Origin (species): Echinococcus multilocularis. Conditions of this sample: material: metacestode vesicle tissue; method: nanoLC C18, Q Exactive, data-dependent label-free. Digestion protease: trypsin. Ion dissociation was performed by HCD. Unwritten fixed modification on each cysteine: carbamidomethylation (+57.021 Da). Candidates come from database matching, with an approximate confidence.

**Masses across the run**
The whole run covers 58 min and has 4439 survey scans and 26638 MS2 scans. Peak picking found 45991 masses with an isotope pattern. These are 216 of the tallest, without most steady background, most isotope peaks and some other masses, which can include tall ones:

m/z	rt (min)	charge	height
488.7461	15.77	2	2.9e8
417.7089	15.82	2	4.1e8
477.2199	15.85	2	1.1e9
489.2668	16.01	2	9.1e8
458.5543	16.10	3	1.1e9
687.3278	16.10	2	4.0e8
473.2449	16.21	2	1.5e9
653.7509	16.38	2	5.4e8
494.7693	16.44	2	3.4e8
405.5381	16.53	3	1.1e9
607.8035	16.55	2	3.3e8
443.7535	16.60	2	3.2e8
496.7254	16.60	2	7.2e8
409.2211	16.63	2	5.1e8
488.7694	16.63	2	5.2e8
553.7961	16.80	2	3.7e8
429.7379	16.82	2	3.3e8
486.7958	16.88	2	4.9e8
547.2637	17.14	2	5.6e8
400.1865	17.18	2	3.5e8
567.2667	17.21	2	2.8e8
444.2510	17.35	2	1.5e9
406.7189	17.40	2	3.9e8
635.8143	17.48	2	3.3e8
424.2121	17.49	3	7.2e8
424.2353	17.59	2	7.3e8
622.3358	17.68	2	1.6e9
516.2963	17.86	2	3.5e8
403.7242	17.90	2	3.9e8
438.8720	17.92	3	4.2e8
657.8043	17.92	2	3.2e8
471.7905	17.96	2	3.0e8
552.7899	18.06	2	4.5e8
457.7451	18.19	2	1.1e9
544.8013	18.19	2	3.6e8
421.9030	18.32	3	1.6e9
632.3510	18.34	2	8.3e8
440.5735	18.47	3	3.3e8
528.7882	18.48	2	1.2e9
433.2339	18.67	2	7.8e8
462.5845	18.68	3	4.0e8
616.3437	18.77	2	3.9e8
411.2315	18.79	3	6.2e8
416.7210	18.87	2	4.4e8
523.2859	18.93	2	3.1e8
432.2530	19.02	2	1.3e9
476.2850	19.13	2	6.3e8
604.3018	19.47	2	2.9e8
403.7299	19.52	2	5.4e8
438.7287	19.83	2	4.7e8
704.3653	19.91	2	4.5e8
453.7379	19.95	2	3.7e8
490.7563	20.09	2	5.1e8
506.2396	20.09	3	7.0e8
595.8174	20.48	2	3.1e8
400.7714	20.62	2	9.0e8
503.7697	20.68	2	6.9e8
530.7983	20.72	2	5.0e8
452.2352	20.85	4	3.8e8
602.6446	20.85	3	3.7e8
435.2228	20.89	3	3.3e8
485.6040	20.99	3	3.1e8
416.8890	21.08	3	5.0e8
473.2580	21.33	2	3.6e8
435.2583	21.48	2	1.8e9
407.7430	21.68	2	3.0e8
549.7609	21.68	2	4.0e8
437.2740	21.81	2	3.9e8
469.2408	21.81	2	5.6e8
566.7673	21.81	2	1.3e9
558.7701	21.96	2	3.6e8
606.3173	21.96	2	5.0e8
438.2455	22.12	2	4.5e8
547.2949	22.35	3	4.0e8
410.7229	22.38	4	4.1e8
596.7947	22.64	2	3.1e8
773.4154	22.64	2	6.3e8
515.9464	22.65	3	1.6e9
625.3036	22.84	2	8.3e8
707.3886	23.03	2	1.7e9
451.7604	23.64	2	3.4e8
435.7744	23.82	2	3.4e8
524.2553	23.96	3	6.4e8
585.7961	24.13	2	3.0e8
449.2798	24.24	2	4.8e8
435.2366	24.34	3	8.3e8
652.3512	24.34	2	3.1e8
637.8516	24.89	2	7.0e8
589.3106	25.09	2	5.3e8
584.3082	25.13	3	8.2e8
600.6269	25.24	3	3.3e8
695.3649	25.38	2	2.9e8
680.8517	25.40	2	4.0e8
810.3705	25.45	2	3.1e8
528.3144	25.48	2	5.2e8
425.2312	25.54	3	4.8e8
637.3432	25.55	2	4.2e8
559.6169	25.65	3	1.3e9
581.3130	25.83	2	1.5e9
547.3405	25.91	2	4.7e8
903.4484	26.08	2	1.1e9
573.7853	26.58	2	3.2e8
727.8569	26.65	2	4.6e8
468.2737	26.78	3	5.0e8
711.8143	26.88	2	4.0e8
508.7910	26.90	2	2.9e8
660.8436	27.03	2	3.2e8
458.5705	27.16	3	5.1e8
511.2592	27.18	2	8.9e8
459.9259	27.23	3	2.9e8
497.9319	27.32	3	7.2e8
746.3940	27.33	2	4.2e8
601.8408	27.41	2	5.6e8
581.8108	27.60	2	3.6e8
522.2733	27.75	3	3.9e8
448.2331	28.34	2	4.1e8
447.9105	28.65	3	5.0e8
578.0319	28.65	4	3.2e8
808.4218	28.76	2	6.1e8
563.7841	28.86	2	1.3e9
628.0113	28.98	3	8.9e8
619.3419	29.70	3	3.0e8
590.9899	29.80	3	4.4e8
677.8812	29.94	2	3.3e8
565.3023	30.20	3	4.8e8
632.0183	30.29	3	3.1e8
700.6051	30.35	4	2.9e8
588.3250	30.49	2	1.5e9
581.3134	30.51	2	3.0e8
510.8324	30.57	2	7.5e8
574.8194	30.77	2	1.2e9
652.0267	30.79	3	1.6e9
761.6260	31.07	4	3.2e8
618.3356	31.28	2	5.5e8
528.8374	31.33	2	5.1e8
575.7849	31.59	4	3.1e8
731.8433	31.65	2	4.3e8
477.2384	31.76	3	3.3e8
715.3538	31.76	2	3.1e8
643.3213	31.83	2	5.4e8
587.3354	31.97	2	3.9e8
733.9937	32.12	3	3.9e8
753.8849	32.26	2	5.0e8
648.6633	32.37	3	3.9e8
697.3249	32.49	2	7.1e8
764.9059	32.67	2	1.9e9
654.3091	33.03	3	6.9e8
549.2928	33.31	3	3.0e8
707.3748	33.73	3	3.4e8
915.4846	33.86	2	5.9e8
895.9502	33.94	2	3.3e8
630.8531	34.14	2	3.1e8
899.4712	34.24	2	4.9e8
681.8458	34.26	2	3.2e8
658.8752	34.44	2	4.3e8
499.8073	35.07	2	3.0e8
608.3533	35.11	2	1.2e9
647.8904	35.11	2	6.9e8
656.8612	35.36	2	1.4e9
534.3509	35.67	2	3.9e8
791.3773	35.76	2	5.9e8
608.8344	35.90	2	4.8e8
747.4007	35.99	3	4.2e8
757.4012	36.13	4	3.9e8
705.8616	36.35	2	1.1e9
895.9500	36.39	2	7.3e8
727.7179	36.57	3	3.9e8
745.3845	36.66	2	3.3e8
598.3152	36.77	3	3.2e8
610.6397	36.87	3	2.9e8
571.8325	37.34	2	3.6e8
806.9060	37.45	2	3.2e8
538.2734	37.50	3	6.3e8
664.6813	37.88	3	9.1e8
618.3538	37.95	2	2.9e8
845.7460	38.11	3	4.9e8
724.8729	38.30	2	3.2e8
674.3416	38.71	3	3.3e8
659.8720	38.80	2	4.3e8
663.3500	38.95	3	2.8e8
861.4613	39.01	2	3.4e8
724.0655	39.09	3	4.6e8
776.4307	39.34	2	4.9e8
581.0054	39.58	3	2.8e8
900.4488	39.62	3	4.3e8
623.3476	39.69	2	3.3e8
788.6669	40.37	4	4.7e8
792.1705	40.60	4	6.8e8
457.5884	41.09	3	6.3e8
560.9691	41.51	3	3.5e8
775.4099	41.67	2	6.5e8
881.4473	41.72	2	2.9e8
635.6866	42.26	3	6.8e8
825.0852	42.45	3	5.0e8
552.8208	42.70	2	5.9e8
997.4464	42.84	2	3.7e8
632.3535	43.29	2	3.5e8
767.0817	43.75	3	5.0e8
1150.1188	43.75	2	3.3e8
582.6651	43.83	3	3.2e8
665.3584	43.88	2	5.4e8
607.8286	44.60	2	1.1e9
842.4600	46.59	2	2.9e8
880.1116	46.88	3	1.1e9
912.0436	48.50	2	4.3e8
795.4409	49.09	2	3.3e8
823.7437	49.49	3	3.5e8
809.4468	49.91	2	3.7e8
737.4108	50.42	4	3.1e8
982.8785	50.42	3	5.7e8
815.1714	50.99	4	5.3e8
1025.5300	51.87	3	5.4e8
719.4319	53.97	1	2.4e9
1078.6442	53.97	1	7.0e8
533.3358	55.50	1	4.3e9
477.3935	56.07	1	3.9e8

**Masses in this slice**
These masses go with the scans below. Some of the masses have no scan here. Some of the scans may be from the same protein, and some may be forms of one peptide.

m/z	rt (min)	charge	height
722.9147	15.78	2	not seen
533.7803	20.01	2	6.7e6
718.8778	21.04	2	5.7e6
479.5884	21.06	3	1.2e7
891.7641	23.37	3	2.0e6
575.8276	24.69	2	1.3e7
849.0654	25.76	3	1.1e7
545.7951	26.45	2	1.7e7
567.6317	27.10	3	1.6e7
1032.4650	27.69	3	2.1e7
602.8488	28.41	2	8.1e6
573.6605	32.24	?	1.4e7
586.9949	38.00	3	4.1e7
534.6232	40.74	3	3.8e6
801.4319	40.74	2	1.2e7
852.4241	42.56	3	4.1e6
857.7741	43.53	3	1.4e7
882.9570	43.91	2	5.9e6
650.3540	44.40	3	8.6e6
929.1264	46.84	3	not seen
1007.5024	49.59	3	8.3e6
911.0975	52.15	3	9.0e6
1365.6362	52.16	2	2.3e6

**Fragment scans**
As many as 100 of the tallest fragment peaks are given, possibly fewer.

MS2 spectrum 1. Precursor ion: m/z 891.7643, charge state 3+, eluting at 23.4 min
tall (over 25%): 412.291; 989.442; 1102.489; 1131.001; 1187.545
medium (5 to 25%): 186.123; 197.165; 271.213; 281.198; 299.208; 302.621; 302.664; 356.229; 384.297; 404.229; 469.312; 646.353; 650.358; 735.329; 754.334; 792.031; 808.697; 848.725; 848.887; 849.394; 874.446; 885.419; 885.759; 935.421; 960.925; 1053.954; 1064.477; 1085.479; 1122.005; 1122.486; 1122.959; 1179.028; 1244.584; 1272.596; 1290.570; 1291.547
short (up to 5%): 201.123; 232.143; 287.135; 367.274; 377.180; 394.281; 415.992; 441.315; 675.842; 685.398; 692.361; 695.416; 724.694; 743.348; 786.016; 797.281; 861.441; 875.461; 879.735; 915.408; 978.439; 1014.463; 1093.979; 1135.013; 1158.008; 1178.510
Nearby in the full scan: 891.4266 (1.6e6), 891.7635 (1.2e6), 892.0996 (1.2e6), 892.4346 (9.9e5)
Possible sequences:
* KGILGPEGHSYSRPEECEIEATGR isolated at M+1 (confidence 99%)
Source protein: dihydropyrimidinase (EmuJ_000953400, A0A068YBB3)
Peaks accounted for:
232.143 y2
404.229 y4
646.353 y6
935.421 y8
1064.477 y9
1290.570 y11
848.887 y14 2+
960.925 y16 2+
989.442 y17 2+
1053.954 y18 2+
1102.489 y19 2+
1131.001 y20 2+
1187.545 y21 2+
792.031 y21 3+
1272.596 y23 2+
186.123 b2
299.208 b3
412.291 b4
469.312 b5
695.416 b7
1135.013 b20 2+
1093.979 y19-NH3 2+
1122.005 y20-H2O 2+
1122.486 y20-NH3 2+
1179.028 y21-NH3 2+
281.198 b3-H2O
394.281 b4-H2O
271.213 a3
384.297 a4
885.419 parent-H2O 3+
885.759 parent-NH3 3+
849.394 y14 2+ isotope

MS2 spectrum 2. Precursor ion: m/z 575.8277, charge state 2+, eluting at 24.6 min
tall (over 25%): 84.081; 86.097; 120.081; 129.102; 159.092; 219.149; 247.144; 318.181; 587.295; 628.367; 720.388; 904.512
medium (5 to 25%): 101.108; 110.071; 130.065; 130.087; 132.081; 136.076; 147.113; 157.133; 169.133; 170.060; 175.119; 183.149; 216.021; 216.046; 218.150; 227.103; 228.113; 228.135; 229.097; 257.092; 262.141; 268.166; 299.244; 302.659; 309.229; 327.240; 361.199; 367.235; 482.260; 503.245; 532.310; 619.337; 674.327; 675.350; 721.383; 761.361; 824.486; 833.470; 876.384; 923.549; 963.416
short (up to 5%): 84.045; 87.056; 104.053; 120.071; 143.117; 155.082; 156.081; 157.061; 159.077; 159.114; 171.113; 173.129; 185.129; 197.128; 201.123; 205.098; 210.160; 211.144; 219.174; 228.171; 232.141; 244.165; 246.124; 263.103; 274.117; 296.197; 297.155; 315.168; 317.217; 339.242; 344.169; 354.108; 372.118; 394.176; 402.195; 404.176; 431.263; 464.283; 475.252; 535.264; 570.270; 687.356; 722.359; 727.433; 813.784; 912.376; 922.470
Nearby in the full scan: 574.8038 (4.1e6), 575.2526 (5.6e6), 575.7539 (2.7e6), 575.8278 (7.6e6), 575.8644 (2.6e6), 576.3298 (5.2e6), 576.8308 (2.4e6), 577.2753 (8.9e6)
Possible sequences:
* FVAITSTNVAK (confidence 99%)
Source protein: dihydropyrimidinase (EmuJ_000953400, A0A068YBB3)
Peaks accounted for:
147.113 y1
218.150 y2
317.217 y3
833.470 y8
904.512 y9
247.144 b2
318.181 b3
431.263 b4
532.310 b5
619.337 b6
720.388 b7
129.102 y1-H2O
130.087 y1-NH3
201.123 y2-NH3
219.149 a2
297.155 int. TNV-H2O
315.168 int. TNV
402.195 int. STNV
404.176 int. TSTN
84.081 Imm-K-NH3
86.097 Imm-L/I
87.056 Imm-N
101.108 Imm-K
120.081 Imm-F
Looks chimeric with: WSDSSPEWR, charge 2, m/z 575.25; its peaks: y1 175.119, b2 274.117, y2 361.199, y4 587.295, y5 674.327, y6 761.361, y7 876.384, y8 963.416

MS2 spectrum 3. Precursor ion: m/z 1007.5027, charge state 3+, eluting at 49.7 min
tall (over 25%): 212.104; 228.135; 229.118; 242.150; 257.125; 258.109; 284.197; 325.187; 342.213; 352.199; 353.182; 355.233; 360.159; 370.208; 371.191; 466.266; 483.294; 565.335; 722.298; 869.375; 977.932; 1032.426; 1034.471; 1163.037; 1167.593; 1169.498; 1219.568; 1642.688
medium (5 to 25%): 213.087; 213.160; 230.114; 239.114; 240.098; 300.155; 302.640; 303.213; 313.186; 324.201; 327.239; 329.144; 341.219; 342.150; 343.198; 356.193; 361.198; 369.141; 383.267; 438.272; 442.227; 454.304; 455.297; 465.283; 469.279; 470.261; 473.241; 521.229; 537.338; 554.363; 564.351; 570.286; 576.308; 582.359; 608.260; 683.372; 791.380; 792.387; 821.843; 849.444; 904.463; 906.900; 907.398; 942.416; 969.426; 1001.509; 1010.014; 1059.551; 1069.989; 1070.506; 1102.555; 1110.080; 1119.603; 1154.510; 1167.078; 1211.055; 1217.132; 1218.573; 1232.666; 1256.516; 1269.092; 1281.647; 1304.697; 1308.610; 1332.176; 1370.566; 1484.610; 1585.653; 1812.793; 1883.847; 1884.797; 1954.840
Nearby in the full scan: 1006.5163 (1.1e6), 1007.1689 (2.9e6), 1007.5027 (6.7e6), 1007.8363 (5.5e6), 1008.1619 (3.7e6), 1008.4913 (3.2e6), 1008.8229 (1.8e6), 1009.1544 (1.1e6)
Possible sequences:
* QAGILVIGEAIAAGLGTNNSHYFNSCWR isolated at M+1 (confidence 99%)
Source protein: dihydropyrimidinase (EmuJ_000953400, A0A068YBB3)
Peaks accounted for:
361.198 y2
521.229 y3
608.260 y4
722.298 y5
869.375 y6
1032.426 y7
1169.498 y8
1256.516 y9
1370.566 y10
1484.610 y11
1585.653 y12
1642.688 y13
821.843 y13 2+
1812.793 y15
906.900 y15 2+
1883.847 y16
942.416 y16 2+
1954.840 y17
977.932 y17 2+
1034.471 y18 2+
1069.989 y19 2+
1163.037 y21 2+
1219.568 y22 2+
1269.092 y23 2+
257.125 b3
370.208 b4
483.294 b5
582.359 b6
969.426 y17-NH3 2+
1154.510 y21-NH3 2+
1211.055 y22-NH3 2+
239.114 b3-H2O
240.098 b3-NH3
352.199 b4-H2O
353.182 b4-NH3
465.283 b5-H2O
466.266 b5-NH3
564.351 b6-H2O
565.335 b6-NH3
342.213 a4
455.297 a5
554.363 a6
1001.509 parent-NH3 3+
213.160 int. LV
228.135 int. GLG
242.150 int. AGI
258.109 int. GEA
284.197 int. GIL
300.155 int. IGE
313.186 int. IAAG
355.233 int. AGIL
371.191 int. IGEA
383.267 int. GILV
907.398 y15 2+ isotope

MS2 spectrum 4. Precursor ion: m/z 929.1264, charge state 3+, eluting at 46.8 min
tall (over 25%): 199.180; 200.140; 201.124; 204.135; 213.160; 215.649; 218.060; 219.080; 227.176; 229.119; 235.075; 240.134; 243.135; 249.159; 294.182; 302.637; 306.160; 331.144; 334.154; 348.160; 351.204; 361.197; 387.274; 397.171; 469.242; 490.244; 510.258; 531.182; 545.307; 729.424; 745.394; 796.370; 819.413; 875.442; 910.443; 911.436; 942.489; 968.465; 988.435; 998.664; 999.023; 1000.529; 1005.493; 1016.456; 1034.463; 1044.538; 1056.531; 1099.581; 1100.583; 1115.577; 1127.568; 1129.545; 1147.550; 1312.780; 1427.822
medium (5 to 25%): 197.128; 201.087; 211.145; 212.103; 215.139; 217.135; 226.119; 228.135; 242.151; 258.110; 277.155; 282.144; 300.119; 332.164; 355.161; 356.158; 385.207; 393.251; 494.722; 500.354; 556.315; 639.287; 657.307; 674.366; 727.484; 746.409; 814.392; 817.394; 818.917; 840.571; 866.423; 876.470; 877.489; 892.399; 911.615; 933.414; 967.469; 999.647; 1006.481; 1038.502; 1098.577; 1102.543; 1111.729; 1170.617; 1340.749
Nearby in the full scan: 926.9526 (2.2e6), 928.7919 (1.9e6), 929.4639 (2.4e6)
Possible sequences:
* FWSMMLHTLPPSDIANGTDLYVFK isolated at M+2 (confidence 90%)
Source protein: Eukaryotic translation initiation factor 4E (EmuJ_000809800, A0A068Y6W6)
Peaks accounted for:
294.182 y2
393.251 y3
197.128 y3 2+
556.315 y4
942.489 y8
1056.531 y9
1127.568 y10
818.917 y15 2+
875.442 y16 2+
334.154 b2
933.414 b7
1034.463 b8
1147.550 b9
277.155 y2-NH3
1016.456 b8-H2O
1129.545 b9-H2O
306.160 a2
819.413 y15 2+ isotope

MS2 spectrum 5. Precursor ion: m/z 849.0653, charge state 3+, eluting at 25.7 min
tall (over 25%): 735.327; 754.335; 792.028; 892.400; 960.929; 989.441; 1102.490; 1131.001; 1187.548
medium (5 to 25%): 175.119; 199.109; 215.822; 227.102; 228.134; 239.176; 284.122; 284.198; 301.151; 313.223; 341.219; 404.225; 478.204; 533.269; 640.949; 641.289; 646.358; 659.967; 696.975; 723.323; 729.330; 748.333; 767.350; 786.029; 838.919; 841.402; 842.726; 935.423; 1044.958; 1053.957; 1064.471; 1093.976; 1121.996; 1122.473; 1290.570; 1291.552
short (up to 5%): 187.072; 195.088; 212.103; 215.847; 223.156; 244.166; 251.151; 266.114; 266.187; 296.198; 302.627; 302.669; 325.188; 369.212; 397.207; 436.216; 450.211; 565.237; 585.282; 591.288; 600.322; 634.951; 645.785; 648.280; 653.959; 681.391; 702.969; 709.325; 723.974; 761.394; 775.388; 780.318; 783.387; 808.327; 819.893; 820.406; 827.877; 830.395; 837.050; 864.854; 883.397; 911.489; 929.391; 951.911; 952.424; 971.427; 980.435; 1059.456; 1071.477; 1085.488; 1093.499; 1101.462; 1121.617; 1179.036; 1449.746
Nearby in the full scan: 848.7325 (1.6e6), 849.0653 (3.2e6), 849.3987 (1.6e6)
Possible sequences:
* GILGPEGHSYSRPEECEIEATGR isolated at M+1 (confidence 99%)
Source protein: dihydropyrimidinase (EmuJ_000953400, A0A068YBB3)
Peaks accounted for:
175.119 y1
404.225 y4
533.269 y5
646.358 y6
775.388 y7
935.423 y8
1064.471 y9
1290.570 y11
645.785 y11 2+
767.350 y13 2+
892.400 y15 2+
960.929 y16 2+
989.441 y17 2+
1053.957 y18 2+
1102.490 y19 2+
1131.001 y20 2+
754.335 y20 3+
1187.548 y21 2+
792.028 y21 3+
284.198 b3
341.219 b4
761.394 b8
883.397 y15-H2O 2+
952.424 y16-NH3 2+
980.435 y17-H2O 2+
1044.958 y18-H2O 2+
1093.976 y19-NH3 2+
1121.996 y20-H2O 2+
1122.473 y20-NH3 2+
1179.036 y21-NH3 2+
266.187 b3-H2O
313.223 a4
842.726 parent-H2O 3+
187.072 int. EG
195.088 int. GH
199.109 int. PE-CO
227.102 int. PE
266.114 int. GPE-H2O
284.122 int. GPE
397.207 int. LGPE

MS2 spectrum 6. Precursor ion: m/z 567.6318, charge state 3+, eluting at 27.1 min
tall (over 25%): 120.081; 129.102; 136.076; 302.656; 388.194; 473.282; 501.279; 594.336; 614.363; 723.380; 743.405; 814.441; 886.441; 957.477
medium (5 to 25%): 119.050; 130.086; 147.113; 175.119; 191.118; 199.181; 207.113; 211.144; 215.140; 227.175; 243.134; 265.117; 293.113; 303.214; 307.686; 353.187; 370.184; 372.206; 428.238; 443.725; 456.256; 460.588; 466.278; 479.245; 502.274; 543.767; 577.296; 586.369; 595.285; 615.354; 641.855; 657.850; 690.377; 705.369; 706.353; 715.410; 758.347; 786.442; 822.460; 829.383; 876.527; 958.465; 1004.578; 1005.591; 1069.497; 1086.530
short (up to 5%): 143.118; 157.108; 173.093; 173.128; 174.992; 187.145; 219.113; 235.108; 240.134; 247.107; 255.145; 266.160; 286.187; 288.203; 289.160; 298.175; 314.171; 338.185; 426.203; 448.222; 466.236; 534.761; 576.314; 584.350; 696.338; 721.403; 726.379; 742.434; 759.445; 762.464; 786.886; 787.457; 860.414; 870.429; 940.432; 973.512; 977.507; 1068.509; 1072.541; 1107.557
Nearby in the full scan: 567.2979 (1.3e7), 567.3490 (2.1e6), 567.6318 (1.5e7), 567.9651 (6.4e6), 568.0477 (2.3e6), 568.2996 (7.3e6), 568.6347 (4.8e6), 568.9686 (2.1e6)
Possible sequences:
* RGSSILEAYEQYRK isolated at M+1 (confidence 99%)
Source protein: dihydropyrimidinase (EmuJ_000953400, A0A068YBB3)
Peaks accounted for:
147.113 y1
303.214 y2
466.278 y3
594.336 y4
723.380 y5
886.441 y6
443.725 y6 2+
957.477 y7
479.245 y7 2+
1086.530 y8
543.767 y8 2+
388.194 b4
501.279 b5
614.363 b6
307.686 b6 2+
743.405 b7
372.206 b7 2+
814.441 b8
977.507 b9
129.102 y1-H2O
130.086 y1-NH3
286.187 y2-NH3
289.160 y4-NH3 2+
705.369 y5-H2O
706.353 y5-NH3
353.187 y5-H2O 2+
1068.509 y8-H2O
1069.497 y8-NH3
534.761 y8-H2O 2+
370.184 b4-H2O
726.379 b7-NH3
473.282 a5
586.369 a6
715.410 a7
786.442 a8
199.181 int. IL-CO
207.113 int. AY-CO
215.140 int. LE-CO
227.175 int. IL
235.108 int. AY
243.134 int. LE
265.117 int. YE-CO
293.113 int. YE
314.171 int. LEA
136.076 Imm-Y

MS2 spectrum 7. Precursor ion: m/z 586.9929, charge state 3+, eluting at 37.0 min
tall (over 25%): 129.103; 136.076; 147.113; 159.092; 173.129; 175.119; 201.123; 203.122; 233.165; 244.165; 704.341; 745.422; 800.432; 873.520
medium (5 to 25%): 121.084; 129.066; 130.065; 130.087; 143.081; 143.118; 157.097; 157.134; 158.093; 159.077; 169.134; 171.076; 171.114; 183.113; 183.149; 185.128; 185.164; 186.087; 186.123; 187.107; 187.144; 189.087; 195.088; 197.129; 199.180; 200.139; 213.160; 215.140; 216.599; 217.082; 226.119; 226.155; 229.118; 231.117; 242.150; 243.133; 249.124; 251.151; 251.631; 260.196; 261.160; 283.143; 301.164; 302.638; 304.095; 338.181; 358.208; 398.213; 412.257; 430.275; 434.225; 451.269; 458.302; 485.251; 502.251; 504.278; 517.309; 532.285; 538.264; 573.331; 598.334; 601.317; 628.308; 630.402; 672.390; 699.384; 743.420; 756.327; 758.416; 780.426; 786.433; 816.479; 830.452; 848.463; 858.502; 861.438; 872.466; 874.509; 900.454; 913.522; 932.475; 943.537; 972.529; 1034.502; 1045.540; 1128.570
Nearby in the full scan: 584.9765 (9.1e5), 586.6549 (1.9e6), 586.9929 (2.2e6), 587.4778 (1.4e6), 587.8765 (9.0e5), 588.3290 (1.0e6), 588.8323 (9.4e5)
Possible sequences:
* REPYTGPVIDLSAALR isolated at M+1 (confidence 90%)
Source protein: dihydropyrimidinase (EmuJ_000953400, A0A068YBB3)
Peaks accounted for:
175.119 y1
430.275 y4
517.309 y5
630.402 y6
745.422 y7
858.502 y8
704.341 b6
900.454 b8
1128.570 b10
158.093 y1-NH3
598.334 y12-NH3 2+
872.466 a8
136.076 Imm-Y

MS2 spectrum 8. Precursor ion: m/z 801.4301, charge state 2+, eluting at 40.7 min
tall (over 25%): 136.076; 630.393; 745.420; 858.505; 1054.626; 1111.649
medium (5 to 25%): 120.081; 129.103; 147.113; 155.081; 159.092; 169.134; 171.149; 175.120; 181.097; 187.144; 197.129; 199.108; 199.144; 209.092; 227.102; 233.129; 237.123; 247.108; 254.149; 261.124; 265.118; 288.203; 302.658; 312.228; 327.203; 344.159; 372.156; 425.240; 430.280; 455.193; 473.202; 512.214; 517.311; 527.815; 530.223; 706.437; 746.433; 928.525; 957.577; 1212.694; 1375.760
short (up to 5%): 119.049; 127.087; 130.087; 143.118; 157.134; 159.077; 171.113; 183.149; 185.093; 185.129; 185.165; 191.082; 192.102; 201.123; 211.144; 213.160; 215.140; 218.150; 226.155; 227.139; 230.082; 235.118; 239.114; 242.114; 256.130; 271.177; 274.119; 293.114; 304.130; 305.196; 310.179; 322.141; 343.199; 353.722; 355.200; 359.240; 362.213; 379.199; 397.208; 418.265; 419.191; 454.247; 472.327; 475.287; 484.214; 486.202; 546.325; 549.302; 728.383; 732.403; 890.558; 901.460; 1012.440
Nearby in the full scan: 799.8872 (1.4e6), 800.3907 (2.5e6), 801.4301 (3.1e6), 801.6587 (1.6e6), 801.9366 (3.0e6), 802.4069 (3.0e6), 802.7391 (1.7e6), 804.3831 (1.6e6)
Possible sequences:
* EPYTGPVIDLSAALR (confidence 99%)
Source protein: dihydropyrimidinase (EmuJ_000953400, A0A068YBB3)
Peaks accounted for:
175.120 y1
288.203 y2
359.240 y3
430.280 y4
517.311 y5
630.393 y6
745.420 y7
858.505 y8
957.577 y9
1054.626 y10
527.815 y10 2+
1111.649 y11
1212.694 y12
1375.760 y13
227.102 b2
271.177 y2-NH3
209.092 b2-H2O
372.156 b3-H2O
473.202 b4-H2O
530.223 b5-H2O
199.108 a2
127.087 int. GP-CO
155.081 int. GP
157.134 int. AL-CO
159.077 int. TG
169.134 int. PV-CO
185.129 int. AL
185.165 int. VI-CO
197.129 int. PV
201.123 int. LS
213.160 int. VI
233.129 int. PY-CO
237.123 int. YT-CO
247.108 int. YT-H2O
254.149 int. GPV
256.130 int. TGP
261.124 int. PY
265.118 int. YT
304.130 int. YTG-H2O
322.141 int. YTG
343.199 int. LSAA
355.200 int. TGPV
419.191 int. PYTG
425.240 int. PVID
136.076 Imm-Y

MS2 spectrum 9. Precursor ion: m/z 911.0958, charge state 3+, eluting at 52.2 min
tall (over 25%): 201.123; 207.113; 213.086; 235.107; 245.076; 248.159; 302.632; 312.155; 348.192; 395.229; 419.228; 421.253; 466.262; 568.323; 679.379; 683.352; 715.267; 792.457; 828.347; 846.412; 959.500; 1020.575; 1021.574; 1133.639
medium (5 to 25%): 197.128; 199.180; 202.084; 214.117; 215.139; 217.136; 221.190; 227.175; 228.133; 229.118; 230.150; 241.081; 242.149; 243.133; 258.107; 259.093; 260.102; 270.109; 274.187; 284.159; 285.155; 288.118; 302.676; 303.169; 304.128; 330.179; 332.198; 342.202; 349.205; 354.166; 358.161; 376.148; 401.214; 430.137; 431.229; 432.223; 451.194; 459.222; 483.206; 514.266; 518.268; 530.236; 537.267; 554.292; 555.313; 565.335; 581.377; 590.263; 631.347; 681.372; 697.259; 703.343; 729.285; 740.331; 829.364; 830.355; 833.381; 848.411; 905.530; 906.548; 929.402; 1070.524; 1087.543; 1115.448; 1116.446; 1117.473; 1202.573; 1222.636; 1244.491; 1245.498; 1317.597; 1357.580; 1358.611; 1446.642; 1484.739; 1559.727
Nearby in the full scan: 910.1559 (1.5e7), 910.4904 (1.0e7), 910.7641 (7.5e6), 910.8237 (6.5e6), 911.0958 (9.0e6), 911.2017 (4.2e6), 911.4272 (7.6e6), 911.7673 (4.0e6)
Possible sequences:
* SFLAYPDVFMLEDDQLYDFFVR isolated at M+1 (confidence 99%)
Source protein: dihydropyrimidinase (EmuJ_000953400, A0A068YBB3)
Peaks accounted for:
274.187 y2
421.253 y3
568.323 y4
683.352 y5
846.412 y6
959.500 y7
1087.543 y8
1202.573 y9
1317.597 y10
1446.642 y11
1559.727 y12
235.107 b2
348.192 b3
419.228 b4
1070.524 y8-NH3
330.179 b3-H2O
401.214 b4-H2O
207.113 a2
312.155 int. PDV
332.198 int. FLA
358.161 int. LED
376.148 int. YPD
459.222 int. PDVF
590.263 int. PDVFM
703.343 int. PDVFML

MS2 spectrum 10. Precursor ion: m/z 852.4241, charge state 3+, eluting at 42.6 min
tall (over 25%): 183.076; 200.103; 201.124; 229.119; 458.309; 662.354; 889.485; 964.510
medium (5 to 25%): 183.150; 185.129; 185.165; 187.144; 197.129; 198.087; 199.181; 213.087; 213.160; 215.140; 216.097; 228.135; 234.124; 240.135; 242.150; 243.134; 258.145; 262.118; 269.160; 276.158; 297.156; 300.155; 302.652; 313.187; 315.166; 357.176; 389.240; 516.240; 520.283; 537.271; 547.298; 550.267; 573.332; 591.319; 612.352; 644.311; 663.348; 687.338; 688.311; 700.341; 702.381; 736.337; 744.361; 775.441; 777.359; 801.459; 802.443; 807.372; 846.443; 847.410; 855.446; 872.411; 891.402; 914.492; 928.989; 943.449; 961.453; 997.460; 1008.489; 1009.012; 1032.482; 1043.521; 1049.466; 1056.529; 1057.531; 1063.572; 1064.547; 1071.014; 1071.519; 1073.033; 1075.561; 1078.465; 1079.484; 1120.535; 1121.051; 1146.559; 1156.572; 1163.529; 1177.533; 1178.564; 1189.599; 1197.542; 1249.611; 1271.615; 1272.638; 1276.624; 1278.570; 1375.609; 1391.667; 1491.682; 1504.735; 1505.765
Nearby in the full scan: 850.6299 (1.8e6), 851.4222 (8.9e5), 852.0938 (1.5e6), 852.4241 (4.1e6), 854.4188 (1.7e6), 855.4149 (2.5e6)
Possible sequences:
* GGTVVNDDRMFLADVYVEDGIIR isolated at M+1 (confidence 30%)
* GGTVVN[+0.9840]DDRMFLADVYVEDGIIR (confidence 5%)
Source protein: dihydropyrimidinase (EmuJ_000953400, A0A068YBB3), if the peptide is right
Peaks accounted for, assuming the first:
458.309 y4
573.332 y5
702.381 y6
801.459 y7
964.510 y8
1063.572 y9
1071.014 y18 2+
1120.535 y19 2+
216.097 b3
315.166 b4
1491.682 b14
198.087 b3-H2O
297.156 b4-H2O
644.311 b12-H2O 2+
1071.519 y18 2+ isotope

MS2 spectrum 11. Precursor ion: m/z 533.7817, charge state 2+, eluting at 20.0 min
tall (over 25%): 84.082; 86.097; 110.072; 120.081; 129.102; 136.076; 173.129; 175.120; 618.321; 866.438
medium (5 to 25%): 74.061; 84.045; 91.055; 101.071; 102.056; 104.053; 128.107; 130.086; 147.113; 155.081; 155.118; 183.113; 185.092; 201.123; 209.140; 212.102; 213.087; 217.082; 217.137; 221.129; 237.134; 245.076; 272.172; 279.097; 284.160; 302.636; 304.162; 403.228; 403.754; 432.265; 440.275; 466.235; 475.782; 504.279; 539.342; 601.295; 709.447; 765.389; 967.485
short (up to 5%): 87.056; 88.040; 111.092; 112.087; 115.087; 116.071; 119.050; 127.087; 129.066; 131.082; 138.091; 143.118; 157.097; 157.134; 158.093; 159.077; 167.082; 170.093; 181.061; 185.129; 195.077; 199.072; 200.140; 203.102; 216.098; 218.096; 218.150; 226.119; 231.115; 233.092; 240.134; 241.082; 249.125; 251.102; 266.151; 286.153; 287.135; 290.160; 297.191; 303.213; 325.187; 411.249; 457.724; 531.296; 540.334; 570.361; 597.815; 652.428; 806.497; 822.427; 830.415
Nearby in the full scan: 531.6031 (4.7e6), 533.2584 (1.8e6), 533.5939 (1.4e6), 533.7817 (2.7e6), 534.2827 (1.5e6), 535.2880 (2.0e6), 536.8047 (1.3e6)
Possible sequences:
* VTTFNTVER (confidence 99%)
Source protein: Eukaryotic translation initiation factor 4E (EmuJ_000809800, A0A068Y6W6)
Peaks accounted for:
175.120 y1
304.162 y2
403.228 y3
504.279 y4
618.321 y5
765.389 y6
866.438 y7
967.485 y8
201.123 b2
158.093 y1-NH3
286.153 y2-H2O
287.135 y2-NH3
601.295 y5-NH3
183.113 b2-H2O
284.160 b3-H2O
173.129 a2
74.061 Imm-T
84.045 Imm-E-H2O
87.056 Imm-N
102.056 Imm-E
112.087 Imm-R-NH3
120.081 Imm-F

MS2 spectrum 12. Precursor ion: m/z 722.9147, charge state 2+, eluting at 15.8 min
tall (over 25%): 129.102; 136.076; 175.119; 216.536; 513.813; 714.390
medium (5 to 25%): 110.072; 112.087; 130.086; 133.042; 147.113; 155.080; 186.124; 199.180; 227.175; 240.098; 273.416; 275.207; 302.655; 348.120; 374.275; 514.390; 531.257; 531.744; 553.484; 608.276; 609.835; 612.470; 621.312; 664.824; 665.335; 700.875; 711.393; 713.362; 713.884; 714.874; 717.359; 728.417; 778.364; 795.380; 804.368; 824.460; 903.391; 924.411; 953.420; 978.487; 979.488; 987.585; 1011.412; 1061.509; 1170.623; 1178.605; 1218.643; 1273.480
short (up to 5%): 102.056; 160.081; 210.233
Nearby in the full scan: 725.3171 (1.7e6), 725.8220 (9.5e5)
Possible sequences:
* LIACKQEEVVKK (confidence 99%)
Source protein: dihydropyrimidinase (EmuJ_000953400, A0A068YBB3)
Peaks accounted for:
147.113 y1
275.207 y2
374.275 y3
987.585 y8
1218.643 y10
609.835 y10 2+
227.175 b2
714.390 b6
1170.623 b10
129.102 y1-H2O
130.086 y1-NH3
199.180 a2
102.056 Imm-E
133.042 Imm-C(cam)

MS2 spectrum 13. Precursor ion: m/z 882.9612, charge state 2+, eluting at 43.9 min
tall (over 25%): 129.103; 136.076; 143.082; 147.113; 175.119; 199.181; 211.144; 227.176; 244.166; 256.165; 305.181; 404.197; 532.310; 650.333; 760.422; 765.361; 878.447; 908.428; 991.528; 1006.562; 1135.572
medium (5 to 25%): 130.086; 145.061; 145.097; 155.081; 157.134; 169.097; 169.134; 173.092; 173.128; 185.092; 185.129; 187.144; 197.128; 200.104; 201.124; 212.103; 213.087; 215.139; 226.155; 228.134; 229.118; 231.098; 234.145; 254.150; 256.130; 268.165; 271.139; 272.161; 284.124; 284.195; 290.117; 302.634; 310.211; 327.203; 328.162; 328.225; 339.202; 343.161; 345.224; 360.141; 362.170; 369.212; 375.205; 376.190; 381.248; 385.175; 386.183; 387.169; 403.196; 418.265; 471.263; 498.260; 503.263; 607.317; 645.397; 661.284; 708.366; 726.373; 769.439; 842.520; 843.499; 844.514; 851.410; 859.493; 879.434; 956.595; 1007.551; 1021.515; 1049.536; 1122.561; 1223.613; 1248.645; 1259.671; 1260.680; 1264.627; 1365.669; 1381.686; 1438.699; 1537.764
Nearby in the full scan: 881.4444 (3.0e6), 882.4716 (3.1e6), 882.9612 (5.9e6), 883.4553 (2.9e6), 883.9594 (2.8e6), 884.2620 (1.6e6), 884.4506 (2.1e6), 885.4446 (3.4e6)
Possible sequences:
* AALAGGTTMIIDFVCPK (confidence 90%)
Source protein: dihydropyrimidinase (EmuJ_000953400, A0A068YBB3)
Peaks accounted for:
147.113 y1
244.166 y2
404.197 y3
503.263 y4
650.333 y5
765.361 y6
878.447 y7
991.528 y8
1122.561 y9
1223.613 y10
1381.686 y12
1438.699 y13
143.082 b2
256.165 b3
327.203 b4
129.103 y1-H2O
130.086 y1-NH3
226.155 y2-H2O
386.183 y3-H2O
387.169 y3-NH3
362.170 int. DFV
376.190 int. IDF
Looks chimeric with: IITATEEFVDINIASK, charge 2, m/z 882.48; its peaks: b2 227.176, y2 234.145, y3 305.181, b3 328.225, y4 418.265, y5 532.310, y6 645.397, y7 760.422, y8 859.493, y9 1006.562

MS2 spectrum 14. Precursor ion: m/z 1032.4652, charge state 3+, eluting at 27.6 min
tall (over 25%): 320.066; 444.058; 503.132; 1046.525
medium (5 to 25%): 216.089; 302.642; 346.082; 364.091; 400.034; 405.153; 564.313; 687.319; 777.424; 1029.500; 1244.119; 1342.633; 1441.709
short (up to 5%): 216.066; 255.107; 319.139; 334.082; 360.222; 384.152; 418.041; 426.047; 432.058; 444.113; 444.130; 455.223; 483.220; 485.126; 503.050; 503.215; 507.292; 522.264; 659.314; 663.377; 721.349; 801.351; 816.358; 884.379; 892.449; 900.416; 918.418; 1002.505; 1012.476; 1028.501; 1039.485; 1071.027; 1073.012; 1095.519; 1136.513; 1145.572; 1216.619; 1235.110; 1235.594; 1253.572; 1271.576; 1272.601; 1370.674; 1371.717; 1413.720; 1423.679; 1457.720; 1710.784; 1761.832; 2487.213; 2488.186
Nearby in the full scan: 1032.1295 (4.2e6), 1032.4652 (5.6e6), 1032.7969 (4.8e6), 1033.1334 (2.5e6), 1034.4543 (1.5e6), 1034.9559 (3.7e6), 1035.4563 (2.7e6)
Possible sequences: unidentified

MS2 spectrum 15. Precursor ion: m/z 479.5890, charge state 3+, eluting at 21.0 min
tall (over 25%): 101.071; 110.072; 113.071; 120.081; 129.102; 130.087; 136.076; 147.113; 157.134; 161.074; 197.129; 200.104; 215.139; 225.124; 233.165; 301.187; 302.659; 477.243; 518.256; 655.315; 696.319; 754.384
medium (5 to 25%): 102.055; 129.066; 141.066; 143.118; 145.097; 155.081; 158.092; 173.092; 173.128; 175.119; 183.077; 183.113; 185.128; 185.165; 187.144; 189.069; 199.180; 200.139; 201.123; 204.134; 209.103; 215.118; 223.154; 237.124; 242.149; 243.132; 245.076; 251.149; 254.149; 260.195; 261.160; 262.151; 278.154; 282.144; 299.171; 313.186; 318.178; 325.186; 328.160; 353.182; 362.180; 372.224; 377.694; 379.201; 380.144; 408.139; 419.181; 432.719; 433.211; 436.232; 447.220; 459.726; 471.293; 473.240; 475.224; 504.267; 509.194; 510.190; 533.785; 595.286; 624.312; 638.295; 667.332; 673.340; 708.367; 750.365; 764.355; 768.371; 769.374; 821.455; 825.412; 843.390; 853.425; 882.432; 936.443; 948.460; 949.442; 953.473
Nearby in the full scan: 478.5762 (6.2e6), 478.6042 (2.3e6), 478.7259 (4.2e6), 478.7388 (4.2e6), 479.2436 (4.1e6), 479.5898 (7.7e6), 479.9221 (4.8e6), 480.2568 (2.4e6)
Possible sequences:
* ELGAIAQVHAENGK (confidence 99%)
Source protein: dihydropyrimidinase (EmuJ_000953400, A0A068YBB3)
Peaks accounted for:
147.113 y1
204.134 y2
318.178 y3
447.220 y4
518.256 y5
655.315 y6
328.160 y6 2+
754.384 y7
377.694 y7 2+
882.432 y8
953.473 y9
477.243 y9 2+
533.785 y10 2+
243.132 b2
129.102 y1-H2O
130.087 y1-NH3
638.295 y6-NH3
432.719 y8-H2O 2+
433.211 y8-NH3 2+
936.443 y9-NH3
225.124 b2-H2O
282.144 b3-H2O
353.182 b4-H2O
102.055 a1
215.139 a2
242.149 int. LGA
299.171 int. AQV
313.186 int. IAQ
436.232 int. AQVH
101.071 Imm-Q
110.072 Imm-H

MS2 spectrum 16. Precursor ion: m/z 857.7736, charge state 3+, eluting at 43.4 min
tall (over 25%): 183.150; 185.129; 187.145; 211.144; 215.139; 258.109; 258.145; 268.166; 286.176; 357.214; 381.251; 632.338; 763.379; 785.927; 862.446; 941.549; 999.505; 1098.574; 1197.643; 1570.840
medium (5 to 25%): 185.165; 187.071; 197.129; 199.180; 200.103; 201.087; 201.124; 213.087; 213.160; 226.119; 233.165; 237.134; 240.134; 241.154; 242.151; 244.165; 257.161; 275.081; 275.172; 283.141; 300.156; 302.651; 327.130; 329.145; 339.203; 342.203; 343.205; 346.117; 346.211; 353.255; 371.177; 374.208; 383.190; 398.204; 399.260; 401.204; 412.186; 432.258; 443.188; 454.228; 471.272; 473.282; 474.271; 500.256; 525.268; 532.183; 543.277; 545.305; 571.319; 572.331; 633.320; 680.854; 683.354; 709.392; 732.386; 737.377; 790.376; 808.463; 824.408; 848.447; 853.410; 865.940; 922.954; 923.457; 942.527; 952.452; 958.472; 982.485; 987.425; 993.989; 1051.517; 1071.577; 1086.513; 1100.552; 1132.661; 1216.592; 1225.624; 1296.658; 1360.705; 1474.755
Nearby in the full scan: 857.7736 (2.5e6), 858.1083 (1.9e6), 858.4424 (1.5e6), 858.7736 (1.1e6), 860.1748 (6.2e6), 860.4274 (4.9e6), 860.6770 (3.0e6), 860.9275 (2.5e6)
Possible sequences:
* AITLADAANCPLYVVHVMSAGAAQK (confidence 99%)
Source protein: dihydropyrimidinase (EmuJ_000953400, A0A068YBB3)
Peaks accounted for:
275.172 y2
346.211 y3
474.271 y5
545.305 y6
632.338 y7
763.379 y8
862.446 y9
999.505 y10
500.256 y10 2+
1098.574 y11
1197.643 y12
1360.705 y13
680.854 y13 2+
1570.840 y15
785.927 y15 2+
865.940 y16 2+
922.954 y17 2+
958.472 y18 2+
993.989 y19 2+
1051.517 y20 2+
185.129 b2
286.176 b3
399.260 b4
257.161 y2-H2O
258.145 y2-NH3
982.485 y10-NH3
268.166 b3-H2O
381.251 b4-H2O
709.392 b8-H2O
824.408 b9-NH3
183.150 int. PL-CO
187.071 int. AD
187.145 int. IT-CO
197.129 int. IT-H2O
200.103 int. AQ
211.144 int. PL
215.139 int. IT
237.134 int. VH
258.109 int. ADA
275.081 int. NC
300.156 int. LAD
329.145 int. ADAA
346.117 int. ANC
371.177 int. CPL
374.208 int. PLY
401.204 int. TLAD
923.457 y17 2+ isotope

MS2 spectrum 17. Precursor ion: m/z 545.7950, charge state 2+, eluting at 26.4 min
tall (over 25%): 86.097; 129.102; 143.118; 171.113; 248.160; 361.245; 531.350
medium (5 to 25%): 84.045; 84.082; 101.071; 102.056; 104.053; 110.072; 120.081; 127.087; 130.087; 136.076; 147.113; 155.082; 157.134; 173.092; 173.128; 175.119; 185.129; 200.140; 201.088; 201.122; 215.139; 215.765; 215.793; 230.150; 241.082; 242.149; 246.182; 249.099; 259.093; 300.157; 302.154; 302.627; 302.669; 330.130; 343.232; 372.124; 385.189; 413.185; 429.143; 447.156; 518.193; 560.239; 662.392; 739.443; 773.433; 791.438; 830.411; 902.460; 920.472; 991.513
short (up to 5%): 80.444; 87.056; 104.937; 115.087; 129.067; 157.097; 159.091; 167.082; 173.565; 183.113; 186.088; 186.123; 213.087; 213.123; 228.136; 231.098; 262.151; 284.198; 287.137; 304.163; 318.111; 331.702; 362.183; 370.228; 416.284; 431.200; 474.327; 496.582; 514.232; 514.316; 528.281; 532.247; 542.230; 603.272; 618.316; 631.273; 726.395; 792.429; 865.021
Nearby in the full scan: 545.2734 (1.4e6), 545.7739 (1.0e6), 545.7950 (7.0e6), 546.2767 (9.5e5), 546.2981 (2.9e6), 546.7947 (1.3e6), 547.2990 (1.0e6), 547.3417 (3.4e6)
Possible sequences:
* VAEEMGILTK (confidence 99%)
Source protein: dihydropyrimidinase (EmuJ_000953400, A0A068YBB3)
Peaks accounted for:
147.113 y1
248.160 y2
361.245 y3
474.327 y4
531.350 y5
662.392 y6
331.702 y6 2+
791.438 y7
920.472 y8
991.513 y9
171.113 b2
300.157 b3
560.239 b5
129.102 y1-H2O
130.087 y1-NH3
230.150 y2-H2O
343.232 y3-H2O
902.460 y8-H2O
542.230 b5-H2O
143.118 a2
532.247 a5
173.092 int. AE-CO
201.088 int. AE
215.139 int. LT
231.098 int. EE-CO
241.082 int. EE-H2O
259.093 int. EE
284.198 int. GIL
302.154 int. MGI
318.111 int. EMG
330.130 int. AEE
447.156 int. EEMG
84.045 Imm-E-H2O
84.082 Imm-K-NH3
86.097 Imm-L/I
102.056 Imm-E
104.053 Imm-M

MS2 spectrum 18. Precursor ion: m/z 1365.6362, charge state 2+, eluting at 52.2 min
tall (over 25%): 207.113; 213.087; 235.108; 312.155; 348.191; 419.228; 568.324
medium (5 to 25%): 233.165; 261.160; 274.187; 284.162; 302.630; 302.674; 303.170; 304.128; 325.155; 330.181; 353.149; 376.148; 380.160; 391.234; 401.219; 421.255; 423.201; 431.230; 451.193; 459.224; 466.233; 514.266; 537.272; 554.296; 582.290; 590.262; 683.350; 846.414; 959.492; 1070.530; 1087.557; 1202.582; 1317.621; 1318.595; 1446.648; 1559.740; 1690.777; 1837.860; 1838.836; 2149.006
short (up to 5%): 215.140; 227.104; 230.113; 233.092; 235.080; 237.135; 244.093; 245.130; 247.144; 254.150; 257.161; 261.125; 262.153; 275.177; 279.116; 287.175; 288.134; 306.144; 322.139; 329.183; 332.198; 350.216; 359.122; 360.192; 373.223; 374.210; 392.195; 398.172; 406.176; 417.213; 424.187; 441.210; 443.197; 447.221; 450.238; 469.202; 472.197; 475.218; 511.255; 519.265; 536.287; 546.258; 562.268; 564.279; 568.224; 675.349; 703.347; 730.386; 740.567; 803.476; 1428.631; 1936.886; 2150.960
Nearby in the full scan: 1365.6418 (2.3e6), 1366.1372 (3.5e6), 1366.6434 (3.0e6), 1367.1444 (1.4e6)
Possible sequences:
* SFLAYPDVFMLEDDQLYDFFVR (confidence 90%)
Source protein: dihydropyrimidinase (EmuJ_000953400, A0A068YBB3)
Peaks accounted for:
274.187 y2
421.255 y3
568.324 y4
683.350 y5
846.414 y6
959.492 y7
1087.557 y8
1202.582 y9
1317.621 y10
1446.648 y11
1559.740 y12
1690.777 y13
1837.860 y14
2149.006 y17
235.108 b2
348.191 b3
419.228 b4
582.290 b5
257.161 y2-NH3
1070.530 y8-NH3
1428.631 y11-H2O
330.181 b3-H2O
401.219 b4-H2O
564.279 b5-H2O
207.113 a2
391.234 a4
554.296 a5
213.087 int. PD
233.165 int. FL-CO
244.093 int. DQ
245.130 int. ML
247.144 int. VF
261.125 int. YP
261.160 int. FL
279.116 int. FM
312.155 int. PDV
332.198 int. FLA
359.122 int. DDQ
376.148 int. YPD
459.224 int. PDVF
475.218 int. YPDV
590.262 int. PDVFM
703.347 int. PDVFML

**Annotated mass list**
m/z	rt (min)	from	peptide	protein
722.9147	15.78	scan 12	LIACKQEEVVKK	dihydropyrimidinase (A0A068YBB3)
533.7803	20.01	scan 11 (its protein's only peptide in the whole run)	VTTFNTVER	Eukaryotic translation initiation factor 4E (A0A068Y6W6) (rests on one peptide)
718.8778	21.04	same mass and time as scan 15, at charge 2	ELGAIAQVHAENGK	dihydropyrimidinase (A0A068YBB3)
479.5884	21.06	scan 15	ELGAIAQVHAENGK	dihydropyrimidinase (A0A068YBB3)
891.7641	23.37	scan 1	KGILGPEGHSYSRPEECEIEATGR isolated at M+1	dihydropyrimidinase (A0A068YBB3)
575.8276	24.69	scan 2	FVAITSTNVAK	dihydropyrimidinase (A0A068YBB3)
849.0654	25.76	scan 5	GILGPEGHSYSRPEECEIEATGR isolated at M+1	dihydropyrimidinase (A0A068YBB3)
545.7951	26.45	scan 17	VAEEMGILTK	dihydropyrimidinase (A0A068YBB3)
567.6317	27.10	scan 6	RGSSILEAYEQYRK isolated at M+1	dihydropyrimidinase (A0A068YBB3)
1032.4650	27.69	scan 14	not assigned	-
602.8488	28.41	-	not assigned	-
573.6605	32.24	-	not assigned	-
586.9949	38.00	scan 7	REPYTGPVIDLSAALR isolated at M+1	dihydropyrimidinase (A0A068YBB3)
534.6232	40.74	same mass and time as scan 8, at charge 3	EPYTGPVIDLSAALR	dihydropyrimidinase (A0A068YBB3)
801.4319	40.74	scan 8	EPYTGPVIDLSAALR	dihydropyrimidinase (A0A068YBB3)
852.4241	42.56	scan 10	GGTVVNDDRMFLADVYVEDGIIR isolated at M+1 (only a guess)	dihydropyrimidinase (A0A068YBB3), if the peptide is right
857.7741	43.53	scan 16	AITLADAANCPLYVVHVMSAGAAQK	dihydropyrimidinase (A0A068YBB3)
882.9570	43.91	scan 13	AALAGGTTMIIDFVCPK	dihydropyrimidinase (A0A068YBB3)
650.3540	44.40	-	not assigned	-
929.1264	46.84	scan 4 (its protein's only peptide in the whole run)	FWSMMLHTLPPSDIANGTDLYVFK isolated at M+2	Eukaryotic translation initiation factor 4E (A0A068Y6W6) (rests on one peptide)
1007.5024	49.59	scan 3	QAGILVIGEAIAAGLGTNNSHYFNSCWR isolated at M+1	dihydropyrimidinase (A0A068YBB3)
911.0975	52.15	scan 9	SFLAYPDVFMLEDDQLYDFFVR isolated at M+1	dihydropyrimidinase (A0A068YBB3)
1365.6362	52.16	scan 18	SFLAYPDVFMLEDDQLYDFFVR	dihydropyrimidinase (A0A068YBB3)

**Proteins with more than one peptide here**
- Scans 1, 2, 3, 5, 6, 7, 8, 9, 12, 13, 15, 16, 17 and 18: 13 peptides of dihydropyrimidinase (EmuJ_000953400, A0A068YBB3). These scans cover residues 102-132, 155-164, 173-194, 197-270, 276-303, 386-396 and 503-518 of its 594 residues. Scan 10 may belong here too.
- Scans 4 and 11: 2 peptides of Eukaryotic translation initiation factor 4E (EmuJ_000809800, A0A068Y6W6). These scans cover residues 41-73 of its 194 residues.